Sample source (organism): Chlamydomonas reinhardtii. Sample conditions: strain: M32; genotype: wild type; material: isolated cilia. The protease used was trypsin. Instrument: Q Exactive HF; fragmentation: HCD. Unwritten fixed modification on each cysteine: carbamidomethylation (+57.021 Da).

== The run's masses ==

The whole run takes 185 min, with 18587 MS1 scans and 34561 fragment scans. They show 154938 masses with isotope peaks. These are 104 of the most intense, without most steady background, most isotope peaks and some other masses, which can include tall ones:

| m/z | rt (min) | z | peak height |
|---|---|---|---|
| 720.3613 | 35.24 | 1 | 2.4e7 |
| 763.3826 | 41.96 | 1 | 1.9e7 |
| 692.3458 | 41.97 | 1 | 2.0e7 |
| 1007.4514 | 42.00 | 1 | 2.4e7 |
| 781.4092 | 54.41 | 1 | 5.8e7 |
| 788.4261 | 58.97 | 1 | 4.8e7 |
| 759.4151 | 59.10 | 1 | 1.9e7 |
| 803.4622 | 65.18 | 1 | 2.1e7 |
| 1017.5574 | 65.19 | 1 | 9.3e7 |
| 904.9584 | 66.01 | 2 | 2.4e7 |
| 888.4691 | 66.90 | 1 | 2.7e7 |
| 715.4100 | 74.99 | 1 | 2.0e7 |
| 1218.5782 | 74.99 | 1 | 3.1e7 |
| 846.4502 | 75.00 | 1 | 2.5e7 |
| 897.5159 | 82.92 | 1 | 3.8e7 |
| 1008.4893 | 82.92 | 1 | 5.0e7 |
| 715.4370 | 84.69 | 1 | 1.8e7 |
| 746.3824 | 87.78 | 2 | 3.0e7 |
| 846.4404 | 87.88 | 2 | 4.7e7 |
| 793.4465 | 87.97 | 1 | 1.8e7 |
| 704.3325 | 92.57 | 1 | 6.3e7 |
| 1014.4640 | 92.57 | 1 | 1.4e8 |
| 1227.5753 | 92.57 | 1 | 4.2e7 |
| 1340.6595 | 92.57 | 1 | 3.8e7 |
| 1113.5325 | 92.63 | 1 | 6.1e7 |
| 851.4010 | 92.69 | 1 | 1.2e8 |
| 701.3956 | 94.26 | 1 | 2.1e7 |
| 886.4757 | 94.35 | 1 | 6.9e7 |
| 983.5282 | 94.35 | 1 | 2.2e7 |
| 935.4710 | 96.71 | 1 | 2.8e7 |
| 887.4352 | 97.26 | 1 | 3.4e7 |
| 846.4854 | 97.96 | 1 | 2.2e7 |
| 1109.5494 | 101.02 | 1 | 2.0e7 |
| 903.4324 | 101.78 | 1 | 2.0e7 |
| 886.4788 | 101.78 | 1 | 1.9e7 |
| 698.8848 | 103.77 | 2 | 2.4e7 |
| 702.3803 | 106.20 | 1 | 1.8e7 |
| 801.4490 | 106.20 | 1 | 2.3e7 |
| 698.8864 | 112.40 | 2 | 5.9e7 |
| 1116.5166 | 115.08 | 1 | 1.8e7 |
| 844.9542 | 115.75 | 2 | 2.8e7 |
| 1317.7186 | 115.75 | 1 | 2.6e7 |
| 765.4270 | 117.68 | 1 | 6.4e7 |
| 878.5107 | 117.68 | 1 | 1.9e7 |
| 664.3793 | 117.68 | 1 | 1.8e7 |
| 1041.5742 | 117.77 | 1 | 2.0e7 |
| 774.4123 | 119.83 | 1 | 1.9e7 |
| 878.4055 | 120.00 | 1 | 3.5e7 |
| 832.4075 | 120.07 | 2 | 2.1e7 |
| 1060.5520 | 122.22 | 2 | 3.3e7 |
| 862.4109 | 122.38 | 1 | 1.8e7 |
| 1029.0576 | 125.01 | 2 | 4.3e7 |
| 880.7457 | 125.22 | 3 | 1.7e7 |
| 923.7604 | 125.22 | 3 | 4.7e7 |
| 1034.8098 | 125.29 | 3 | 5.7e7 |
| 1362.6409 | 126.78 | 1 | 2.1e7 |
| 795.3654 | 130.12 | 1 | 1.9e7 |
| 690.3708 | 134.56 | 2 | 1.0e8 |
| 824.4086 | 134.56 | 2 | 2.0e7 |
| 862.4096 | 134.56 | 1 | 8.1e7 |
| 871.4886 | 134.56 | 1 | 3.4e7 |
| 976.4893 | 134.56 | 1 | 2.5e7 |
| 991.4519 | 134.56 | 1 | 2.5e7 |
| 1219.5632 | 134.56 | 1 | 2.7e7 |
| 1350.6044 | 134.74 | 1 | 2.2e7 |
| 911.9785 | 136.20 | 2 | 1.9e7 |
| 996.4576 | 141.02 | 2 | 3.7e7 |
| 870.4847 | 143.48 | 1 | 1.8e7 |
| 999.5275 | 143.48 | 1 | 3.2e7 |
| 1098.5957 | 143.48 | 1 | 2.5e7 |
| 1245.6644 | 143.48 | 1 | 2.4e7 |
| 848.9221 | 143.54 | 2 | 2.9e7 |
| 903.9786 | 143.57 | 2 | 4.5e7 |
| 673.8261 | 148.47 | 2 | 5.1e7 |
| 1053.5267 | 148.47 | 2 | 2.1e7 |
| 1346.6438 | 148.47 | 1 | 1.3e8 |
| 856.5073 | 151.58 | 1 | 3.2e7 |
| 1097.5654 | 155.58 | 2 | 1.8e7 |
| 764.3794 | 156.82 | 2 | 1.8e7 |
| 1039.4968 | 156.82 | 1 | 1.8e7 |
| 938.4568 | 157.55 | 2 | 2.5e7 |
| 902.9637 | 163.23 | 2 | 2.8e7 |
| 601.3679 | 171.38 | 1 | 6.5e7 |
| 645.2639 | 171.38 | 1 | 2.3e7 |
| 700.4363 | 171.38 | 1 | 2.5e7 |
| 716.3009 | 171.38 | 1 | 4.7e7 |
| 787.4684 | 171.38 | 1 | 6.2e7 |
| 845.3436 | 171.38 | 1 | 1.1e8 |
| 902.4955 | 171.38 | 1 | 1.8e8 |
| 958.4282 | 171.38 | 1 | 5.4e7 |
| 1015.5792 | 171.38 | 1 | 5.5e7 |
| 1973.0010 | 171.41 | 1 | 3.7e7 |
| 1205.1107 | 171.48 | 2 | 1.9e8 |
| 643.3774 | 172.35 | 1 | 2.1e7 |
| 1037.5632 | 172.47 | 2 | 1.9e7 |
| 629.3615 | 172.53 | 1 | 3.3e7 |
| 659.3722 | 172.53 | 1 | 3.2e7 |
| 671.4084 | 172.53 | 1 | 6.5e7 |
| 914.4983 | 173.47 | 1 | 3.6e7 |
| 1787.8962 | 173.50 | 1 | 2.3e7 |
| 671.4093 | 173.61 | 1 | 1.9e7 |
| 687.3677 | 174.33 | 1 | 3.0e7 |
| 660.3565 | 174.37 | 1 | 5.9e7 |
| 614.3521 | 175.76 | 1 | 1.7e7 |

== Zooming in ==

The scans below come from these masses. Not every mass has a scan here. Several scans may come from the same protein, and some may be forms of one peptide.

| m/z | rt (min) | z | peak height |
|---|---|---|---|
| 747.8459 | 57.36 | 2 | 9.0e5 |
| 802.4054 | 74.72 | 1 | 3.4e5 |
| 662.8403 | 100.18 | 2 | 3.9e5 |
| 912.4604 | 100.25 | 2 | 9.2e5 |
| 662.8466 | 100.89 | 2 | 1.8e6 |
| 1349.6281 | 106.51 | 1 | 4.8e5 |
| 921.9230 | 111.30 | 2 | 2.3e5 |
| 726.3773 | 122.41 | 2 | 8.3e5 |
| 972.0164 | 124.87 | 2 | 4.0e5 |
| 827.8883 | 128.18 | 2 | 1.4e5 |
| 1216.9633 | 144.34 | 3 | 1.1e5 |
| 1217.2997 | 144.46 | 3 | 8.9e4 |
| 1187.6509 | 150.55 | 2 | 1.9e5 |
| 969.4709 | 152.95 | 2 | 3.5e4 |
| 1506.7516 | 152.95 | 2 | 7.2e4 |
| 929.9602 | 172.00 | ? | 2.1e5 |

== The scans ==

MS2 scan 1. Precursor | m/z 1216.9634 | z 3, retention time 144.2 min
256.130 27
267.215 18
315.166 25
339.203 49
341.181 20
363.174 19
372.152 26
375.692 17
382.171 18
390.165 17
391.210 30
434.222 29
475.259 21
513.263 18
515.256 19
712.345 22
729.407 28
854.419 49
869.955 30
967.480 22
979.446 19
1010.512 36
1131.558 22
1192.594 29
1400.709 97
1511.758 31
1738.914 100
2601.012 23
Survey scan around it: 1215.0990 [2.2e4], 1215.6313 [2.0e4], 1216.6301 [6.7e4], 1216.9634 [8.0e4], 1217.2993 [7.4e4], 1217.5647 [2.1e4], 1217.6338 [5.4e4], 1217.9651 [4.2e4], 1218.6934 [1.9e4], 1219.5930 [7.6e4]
Possible identities:
1. ASSSGITTATGSLQYAATAAVPIQPGHVSYAAAIATDK as its M+1 isotope 60%
Peak identities: 1738.914 y17, 1400.709 y14, 339.203 internal PIQ, 1010.512 y10, 391.210 internal PGHV, 869.955 y17^2, 434.222 y4, 372.152 b5-H2O, 315.166 internal AATA

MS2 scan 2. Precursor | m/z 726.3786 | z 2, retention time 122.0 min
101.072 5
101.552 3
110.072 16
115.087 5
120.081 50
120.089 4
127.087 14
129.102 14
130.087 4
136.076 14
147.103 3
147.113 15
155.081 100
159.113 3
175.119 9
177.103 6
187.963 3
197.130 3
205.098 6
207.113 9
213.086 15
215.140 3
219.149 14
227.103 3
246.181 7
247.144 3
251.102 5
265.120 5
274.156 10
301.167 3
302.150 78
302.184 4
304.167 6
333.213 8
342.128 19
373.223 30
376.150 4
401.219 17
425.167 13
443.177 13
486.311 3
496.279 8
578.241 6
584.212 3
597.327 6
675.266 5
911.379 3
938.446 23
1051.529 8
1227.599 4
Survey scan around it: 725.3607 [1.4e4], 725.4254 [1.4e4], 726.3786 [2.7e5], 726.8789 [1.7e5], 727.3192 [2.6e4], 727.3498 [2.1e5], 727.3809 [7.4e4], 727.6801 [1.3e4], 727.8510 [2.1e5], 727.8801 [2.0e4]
Possible identities:
1. PGFVLPDETYSVK 99%
Peak identities: 155.081 b2, 302.150 b3, 120.081 imm. F, 373.223 a4, 938.446 y8, 342.128 internal PDE, 401.219 b4, 213.086 internal PD, 147.113 y1, 129.102 y1-H2O, 127.087 a2, 136.076 imm. Y, 219.149 internal FV-CO, 443.177 internal PDET, 274.156 a3, 496.279 y4, 333.213 y3, 1051.529 y9, 246.181 y2, 597.327 y5, 177.103 internal GF-CO, 304.167 internal GFV, 205.098 internal GF, 265.120 internal TY, 251.102 internal YS, 130.087 y1-NH3, 247.144 internal FV

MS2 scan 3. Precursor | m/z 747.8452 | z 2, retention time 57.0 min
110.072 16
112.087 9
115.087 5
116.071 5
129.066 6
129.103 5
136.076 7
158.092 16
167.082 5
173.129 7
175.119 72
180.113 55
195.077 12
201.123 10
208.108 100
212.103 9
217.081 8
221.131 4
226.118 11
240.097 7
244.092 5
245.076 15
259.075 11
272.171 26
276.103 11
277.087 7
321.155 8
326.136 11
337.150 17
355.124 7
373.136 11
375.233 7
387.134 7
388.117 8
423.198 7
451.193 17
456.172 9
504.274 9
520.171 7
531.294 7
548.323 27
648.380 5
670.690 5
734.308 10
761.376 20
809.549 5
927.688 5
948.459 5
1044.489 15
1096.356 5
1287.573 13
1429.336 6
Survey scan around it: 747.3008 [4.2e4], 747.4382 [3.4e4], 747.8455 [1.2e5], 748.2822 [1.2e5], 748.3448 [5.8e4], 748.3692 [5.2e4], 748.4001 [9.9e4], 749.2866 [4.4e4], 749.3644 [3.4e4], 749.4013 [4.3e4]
Possible identities:
1. QPE[Dehydrated]NPADQEESLR 75%
Peak identities: 208.108 b2-H2O, 175.119 y1, 761.376 y6, 337.150 b3, 451.193 b4, 158.092 y1-NH3, 1044.489 y9, 373.136 internal DQE, 226.118 b2, 201.123 internal SL, 734.308 b7, 112.087 imm. R-NH3, 504.274 y4, 212.103 internal NP, 217.081 internal ES, 423.198 a4, 355.124 internal DQE-H2O, 375.233 y3, 173.129 internal SL-CO, 244.092 internal DQ

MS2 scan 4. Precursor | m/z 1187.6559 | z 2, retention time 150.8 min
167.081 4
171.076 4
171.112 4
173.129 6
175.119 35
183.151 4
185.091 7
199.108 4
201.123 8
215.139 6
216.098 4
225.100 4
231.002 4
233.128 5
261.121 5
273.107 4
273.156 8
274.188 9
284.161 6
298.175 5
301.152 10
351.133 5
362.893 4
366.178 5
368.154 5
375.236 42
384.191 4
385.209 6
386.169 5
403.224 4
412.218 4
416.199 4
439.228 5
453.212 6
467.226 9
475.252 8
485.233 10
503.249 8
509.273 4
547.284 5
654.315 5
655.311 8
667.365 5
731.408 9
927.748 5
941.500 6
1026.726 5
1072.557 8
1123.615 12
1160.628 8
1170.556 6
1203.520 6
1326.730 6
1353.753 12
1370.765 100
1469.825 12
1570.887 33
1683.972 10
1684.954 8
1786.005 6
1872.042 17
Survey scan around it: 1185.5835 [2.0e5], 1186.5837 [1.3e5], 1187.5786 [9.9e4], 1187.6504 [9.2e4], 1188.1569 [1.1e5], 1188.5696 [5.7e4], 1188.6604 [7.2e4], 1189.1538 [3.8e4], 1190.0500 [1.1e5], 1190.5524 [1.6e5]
Possible identities:
1. TTSGGVSTITVPLTTNIAIGDTVR 90%
Peak identities: 1370.765 y13, 375.236 y3, 175.119 y1, 1570.887 y15, 1872.042 y18, 1353.753 y13-NH3, 1469.825 y14, 1683.972 y16, 301.152 internal SGGV, 485.233 b6-H2O, 274.188 y2, 731.408 y7, 201.123 internal TV, 475.252 a6, 1160.628 y11, 503.249 b6, 185.091 b2-H2O, 173.129 internal TV-CO, 215.139 internal TI, 941.500 y9-NH3, 386.169 b5-H2O, 547.284 y5, 298.175 internal TVP, 171.112 internal IG, 216.098 internal TN

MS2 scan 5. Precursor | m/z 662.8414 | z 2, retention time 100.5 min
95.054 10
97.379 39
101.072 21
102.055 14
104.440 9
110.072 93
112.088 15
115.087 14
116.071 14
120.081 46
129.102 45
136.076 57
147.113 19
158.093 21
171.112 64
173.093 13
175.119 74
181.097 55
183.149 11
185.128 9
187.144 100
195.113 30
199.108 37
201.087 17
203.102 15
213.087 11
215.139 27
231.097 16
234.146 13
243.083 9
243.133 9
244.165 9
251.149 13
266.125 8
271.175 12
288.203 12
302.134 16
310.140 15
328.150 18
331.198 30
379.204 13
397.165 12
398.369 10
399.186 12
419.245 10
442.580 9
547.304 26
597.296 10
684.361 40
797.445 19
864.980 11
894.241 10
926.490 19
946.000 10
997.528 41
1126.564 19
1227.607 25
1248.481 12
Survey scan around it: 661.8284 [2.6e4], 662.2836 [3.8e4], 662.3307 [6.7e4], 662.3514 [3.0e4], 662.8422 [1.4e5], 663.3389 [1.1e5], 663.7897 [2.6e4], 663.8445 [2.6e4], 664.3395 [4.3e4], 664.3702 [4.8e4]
Possible identities:
1. PTEAELHQMIR 99%
Peak identities: 110.072 imm. H, 175.119 y1, 171.112 a2, 181.097 b2-H2O, 997.528 y8, 684.361 y5, 199.108 b2, 215.139 internal EL-CO, 547.304 y4, 1227.607 y10, 158.093 y1-NH3, 101.072 imm. Q, 1126.564 y9, 797.445 y6, 926.490 y7, 328.150 b3, 201.087 internal EA, 302.134 internal TEA, 231.097 internal TE, 112.088 imm. R-NH3, 203.102 internal TE-CO, 310.140 b3-H2O, 102.055 imm. E, 173.093 internal EA-CO, 251.149 internal LH, 397.165 internal HQM, 288.203 y2, 271.175 y2-NH3, 399.186 b4, 213.087 internal TE-H2O, 419.245 y3, 243.133 internal EL, 266.125 internal HQ

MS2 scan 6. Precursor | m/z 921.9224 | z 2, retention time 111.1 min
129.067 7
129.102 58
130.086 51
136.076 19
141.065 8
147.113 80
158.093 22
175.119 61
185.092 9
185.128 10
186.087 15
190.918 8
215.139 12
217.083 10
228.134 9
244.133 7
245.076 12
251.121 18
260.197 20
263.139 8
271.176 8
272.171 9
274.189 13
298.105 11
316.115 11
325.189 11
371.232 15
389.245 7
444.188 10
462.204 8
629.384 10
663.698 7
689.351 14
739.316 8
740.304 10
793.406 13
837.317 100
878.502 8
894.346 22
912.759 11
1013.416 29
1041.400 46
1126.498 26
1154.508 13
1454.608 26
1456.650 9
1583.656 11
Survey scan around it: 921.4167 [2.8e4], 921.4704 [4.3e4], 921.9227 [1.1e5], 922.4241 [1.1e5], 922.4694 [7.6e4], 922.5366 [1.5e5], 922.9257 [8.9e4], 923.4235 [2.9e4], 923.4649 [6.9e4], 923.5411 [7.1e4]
Possible identities:
1. MFDRDGN[Deamidated]GFINADELK 85%
Peak identities: 837.317 b7, 147.113 y1, 129.102 y1-H2O, 130.086 y1-NH3, 1041.400 b9, 1013.416 a9, 1126.498 a10, 1454.608 b13, 894.346 b8, 158.093 internal NA-CO, 260.197 y2, 251.121 a2, 186.087 internal NA, 371.232 y3-H2O, 689.351 y6, 1154.508 b10, 245.076 internal DE, 316.115 internal ADE, 1583.656 b14, 298.105 internal ADE-H2O, 217.083 internal DE-CO, 444.188 internal DRDG, 228.134 internal IN, 389.245 y3

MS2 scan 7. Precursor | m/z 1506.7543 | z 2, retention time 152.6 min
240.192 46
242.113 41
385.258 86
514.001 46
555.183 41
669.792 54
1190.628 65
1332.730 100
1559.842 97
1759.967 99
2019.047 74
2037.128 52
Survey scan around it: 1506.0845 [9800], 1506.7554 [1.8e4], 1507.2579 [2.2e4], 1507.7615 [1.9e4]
Possible identities:
1. LSGDGTSGTFASGDTVNIAAANAATLTYPLR 60%
Peak identities: 1332.730 y13, 1759.967 y17, 1559.842 y15, 385.258 y3, 2019.047 y20

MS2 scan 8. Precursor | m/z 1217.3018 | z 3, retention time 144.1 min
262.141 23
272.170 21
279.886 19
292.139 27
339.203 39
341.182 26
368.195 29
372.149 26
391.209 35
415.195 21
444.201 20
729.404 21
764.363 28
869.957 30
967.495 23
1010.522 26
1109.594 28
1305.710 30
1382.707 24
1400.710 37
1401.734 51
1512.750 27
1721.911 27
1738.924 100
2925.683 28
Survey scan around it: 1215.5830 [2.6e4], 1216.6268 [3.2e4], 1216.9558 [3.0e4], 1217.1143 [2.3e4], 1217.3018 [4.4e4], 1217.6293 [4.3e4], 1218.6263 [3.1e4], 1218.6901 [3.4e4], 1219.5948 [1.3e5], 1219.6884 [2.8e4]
Possible identities:
1. ASSSGITTATGSLQYAATAAVPIQPGHVSYAAAIATDK as its M+2 isotope 60%
Peak identities: 1738.924 y17, 339.203 internal PIQ, 1400.710 y14, 391.209 internal PGHV, 869.957 y17^2, 1305.710 y26-NH3^2, 1109.594 y11, 1721.911 y17-NH3, 292.139 internal PGH, 1010.522 y10, 372.149 b5-H2O, 1382.707 y14-H2O, 262.141 y2

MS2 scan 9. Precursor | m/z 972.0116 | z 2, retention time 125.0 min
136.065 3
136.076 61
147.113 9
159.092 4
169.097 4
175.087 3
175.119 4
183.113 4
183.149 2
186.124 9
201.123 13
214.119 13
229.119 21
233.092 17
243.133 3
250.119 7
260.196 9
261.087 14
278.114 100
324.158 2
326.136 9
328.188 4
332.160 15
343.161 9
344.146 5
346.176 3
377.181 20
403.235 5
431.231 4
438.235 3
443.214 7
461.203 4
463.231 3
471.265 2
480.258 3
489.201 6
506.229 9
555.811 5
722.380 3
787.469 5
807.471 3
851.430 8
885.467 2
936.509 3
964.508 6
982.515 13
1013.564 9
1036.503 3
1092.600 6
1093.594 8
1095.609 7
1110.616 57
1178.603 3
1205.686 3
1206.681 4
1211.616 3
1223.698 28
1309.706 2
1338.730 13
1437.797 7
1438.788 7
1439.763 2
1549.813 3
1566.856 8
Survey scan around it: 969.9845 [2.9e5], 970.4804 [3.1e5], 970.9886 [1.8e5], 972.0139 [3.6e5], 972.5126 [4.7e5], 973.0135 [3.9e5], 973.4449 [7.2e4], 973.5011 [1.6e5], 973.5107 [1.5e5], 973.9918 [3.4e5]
Possible identities:
1. YNVEVDLPPERLEELK 99%
Peak identities: 278.114 b2, 136.076 imm. Y, 1110.616 y9, 1223.698 y10, 229.119 internal VE, 377.181 b3, 261.087 b2-NH3, 1338.730 y11, 214.119 internal NV, 201.123 internal VE-CO, 343.161 internal NVE, 326.136 internal EVD-H2O, 506.229 b4, 1013.564 y8, 147.113 y1, 260.196 y2, 186.124 internal NV-CO, 1093.594 y9-NH3, 250.119 a2, 1438.788 y12 M+1, 443.214 internal VEVD, 1437.797 y12, 489.201 b4-NH3, 1092.600 y9-H2O, 787.469 y6, 555.811 y9^2, 344.146 internal EVD, 328.188 internal VEV, 1206.681 y10-NH3, 722.380 internal PPERLE, 480.258 internal PPER, 243.133 internal LE, 1549.813 y13-NH3, 1205.686 y10-H2O, 324.158 internal PPE

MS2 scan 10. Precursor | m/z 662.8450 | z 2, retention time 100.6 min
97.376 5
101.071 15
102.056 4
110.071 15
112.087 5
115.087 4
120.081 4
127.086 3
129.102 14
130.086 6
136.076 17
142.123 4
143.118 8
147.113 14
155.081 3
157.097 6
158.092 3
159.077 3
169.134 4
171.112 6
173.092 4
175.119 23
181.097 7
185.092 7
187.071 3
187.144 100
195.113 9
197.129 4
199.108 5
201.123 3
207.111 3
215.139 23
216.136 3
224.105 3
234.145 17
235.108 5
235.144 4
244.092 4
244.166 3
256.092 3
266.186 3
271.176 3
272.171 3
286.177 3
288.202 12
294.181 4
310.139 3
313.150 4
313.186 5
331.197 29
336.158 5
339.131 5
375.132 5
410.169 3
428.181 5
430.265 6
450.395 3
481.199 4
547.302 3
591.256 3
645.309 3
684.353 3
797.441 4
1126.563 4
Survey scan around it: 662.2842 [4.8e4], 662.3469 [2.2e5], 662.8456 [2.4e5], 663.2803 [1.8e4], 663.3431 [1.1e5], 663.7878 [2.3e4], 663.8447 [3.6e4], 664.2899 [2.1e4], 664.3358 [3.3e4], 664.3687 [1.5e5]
Same precursor as scan 5 and at about the same time. Shared peaks include that scan's b2, y1, y2, y4, y5, y6 and y9.
Possible identities:
1. PTEAELHQMIR 99%
Peak identities: 175.119 y1, 101.071 imm. Q, 110.071 imm. H, 288.202 y2, 181.097 b2-H2O, 171.112 a2, 112.087 imm. R-NH3, 199.108 b2, 102.056 imm. E, 1126.563 y9, 797.441 y6, 271.176 y2-NH3, 158.092 y1-NH3, 684.353 y5, 310.139 b3-H2O, 547.302 y4

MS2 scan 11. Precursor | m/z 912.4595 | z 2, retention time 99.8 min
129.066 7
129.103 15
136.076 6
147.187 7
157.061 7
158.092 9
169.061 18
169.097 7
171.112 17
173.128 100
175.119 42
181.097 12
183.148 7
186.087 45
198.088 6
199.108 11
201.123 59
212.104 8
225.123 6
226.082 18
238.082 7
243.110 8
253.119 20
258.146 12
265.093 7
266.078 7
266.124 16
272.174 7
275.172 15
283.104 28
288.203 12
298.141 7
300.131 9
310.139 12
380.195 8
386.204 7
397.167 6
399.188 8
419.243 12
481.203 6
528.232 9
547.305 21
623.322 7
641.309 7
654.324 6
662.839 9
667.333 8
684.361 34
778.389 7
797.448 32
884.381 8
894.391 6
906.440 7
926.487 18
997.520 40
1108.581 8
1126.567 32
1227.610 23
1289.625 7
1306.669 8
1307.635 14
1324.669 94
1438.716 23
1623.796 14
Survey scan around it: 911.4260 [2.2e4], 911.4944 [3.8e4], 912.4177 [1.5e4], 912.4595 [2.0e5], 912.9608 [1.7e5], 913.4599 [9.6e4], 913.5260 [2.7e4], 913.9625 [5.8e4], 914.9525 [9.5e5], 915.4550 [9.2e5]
Compared with scan 10, the neutral mass is about 499.23 Da heavier. Shared peaks include that scan's y1, y2, y4, y5, y6 and y9.
Possible identities:
1. SLGQNPTEAELHQMIR 99%
Peak identities: 173.128 a2, 1324.669 y11, 201.123 b2, 186.087 internal GQ, 175.119 y1, 997.520 y8, 684.361 y5, 797.448 y6, 1126.567 y9, 1227.610 y10, 1438.716 y12, 547.305 y4, 926.487 y7, 171.112 internal LG, 266.124 internal HQ, 1307.635 y11-NH3, 1623.796 y14, 258.146 b3, 419.243 y3, 181.097 internal PT-H2O, 288.203 y2, 199.108 internal PT, 528.232 internal PTEAE, 158.092 y1-NH3, 300.131 internal GQN, 662.839 y11^2, 1306.669 y11-H2O, 212.104 internal NP, 399.188 internal PTEA, 380.195 internal ELH, 243.110 internal QN, 667.333 y5-NH3, 386.204 b4, 654.324 y11-NH3^2, 397.167 internal HQM

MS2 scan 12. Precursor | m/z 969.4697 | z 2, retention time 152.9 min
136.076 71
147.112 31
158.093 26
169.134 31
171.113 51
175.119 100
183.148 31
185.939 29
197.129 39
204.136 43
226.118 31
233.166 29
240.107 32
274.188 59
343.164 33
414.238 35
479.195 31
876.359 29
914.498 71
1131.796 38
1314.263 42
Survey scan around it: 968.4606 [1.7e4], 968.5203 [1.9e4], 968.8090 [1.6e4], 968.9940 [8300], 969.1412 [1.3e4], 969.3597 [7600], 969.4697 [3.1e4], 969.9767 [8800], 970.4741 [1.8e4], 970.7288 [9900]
Possible identities: no reliable match

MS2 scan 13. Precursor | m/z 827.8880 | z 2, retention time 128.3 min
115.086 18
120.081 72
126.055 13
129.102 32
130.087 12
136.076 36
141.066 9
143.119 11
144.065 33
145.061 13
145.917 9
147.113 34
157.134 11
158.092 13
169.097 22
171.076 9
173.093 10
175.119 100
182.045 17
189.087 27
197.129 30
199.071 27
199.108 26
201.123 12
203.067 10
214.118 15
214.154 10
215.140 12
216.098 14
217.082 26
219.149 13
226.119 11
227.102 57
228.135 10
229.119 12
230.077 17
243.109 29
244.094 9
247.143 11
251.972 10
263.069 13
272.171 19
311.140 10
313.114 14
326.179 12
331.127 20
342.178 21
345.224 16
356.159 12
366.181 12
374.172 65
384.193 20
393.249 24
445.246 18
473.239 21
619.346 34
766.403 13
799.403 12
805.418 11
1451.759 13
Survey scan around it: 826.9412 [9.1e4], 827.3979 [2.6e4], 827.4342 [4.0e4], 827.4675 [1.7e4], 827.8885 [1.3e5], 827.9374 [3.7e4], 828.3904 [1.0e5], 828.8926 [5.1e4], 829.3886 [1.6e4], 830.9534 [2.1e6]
Possible identities:
1. DTNDSGAVEFPEFVK 90%
Peak identities: 120.081 imm. F, 374.172 internal EFP, 147.113 y1, 619.346 y5, 129.102 y1-H2O, 199.071 b2-H2O, 189.087 a2, 217.082 b2, 393.249 y3, 473.239 internal VEFP, 331.127 b3, 313.114 b3-H2O, 216.098 internal SGA, 356.159 internal EFP-H2O, 130.087 y1-NH3, 228.135 internal GAV

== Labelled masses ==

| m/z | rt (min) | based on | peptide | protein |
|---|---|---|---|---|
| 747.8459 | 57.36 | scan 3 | QPE[Dehydrated]NPADQEESLR (uncertain) | EF-hand domain-containing protein (A0A2K3DXK0), if the peptide is right |
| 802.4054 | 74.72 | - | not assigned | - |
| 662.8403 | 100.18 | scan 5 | PTEAELHQMIR | EF-hand domain-containing protein (A0A2K3DXK0) |
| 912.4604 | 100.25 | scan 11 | SLGQNPTEAELHQMIR | EF-hand domain-containing protein (A0A2K3DXK0) |
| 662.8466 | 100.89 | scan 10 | PTEAELHQMIR | EF-hand domain-containing protein (A0A2K3DXK0) |
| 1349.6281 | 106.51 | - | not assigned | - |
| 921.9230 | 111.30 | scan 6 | MFDRDGN[Deamidated]GFINADELK | EF-hand domain-containing protein (A0A2K3DXK0) |
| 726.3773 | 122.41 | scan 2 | PGFVLPDETYSVK | Peptidyl-prolyl cis-trans isomerase (A8I2U9) |
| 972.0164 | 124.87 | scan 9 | YNVEVDLPPERLEELK | EF-hand domain-containing protein (A0A2K3DXK0) |
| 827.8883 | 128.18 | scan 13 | DTNDSGAVEFPEFVK | EF-hand domain-containing protein (A0A2K3DXK0) |
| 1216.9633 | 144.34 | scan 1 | ASSSGITTATGSLQYAATAAVPIQPGHVSYAAAIATDK as its M+1 isotope (uncertain) | Uncharacterized protein (A0A2K3CNK7), if the peptide is right |
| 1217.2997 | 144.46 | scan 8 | ASSSGITTATGSLQYAATAAVPIQPGHVSYAAAIATDK as its M+2 isotope (uncertain) | Uncharacterized protein (A0A2K3CNK7), if the peptide is right |
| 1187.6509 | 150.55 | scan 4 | TTSGGVSTITVPLTTNIAIGDTVR | Uncharacterized protein (A0A2K3CNK7) |
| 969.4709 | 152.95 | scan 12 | not assigned | - |
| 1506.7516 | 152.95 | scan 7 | LSGDGTSGTFASGDTVNIAAANAATLTYPLR (uncertain) | Uncharacterized protein (A0A2K3CNK7), if the peptide is right |
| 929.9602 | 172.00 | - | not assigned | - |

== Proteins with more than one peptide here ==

- Scans 5, 6, 9, 10, 11 and 13: 5 peptides of EF-hand domain-containing protein (CHLRE_03g178350v5, A0A2K3DXK0). These scans cover residues 6-21, 46-61, 64-78 and 100-115 of its 157 residues. Scan 3 may belong here too.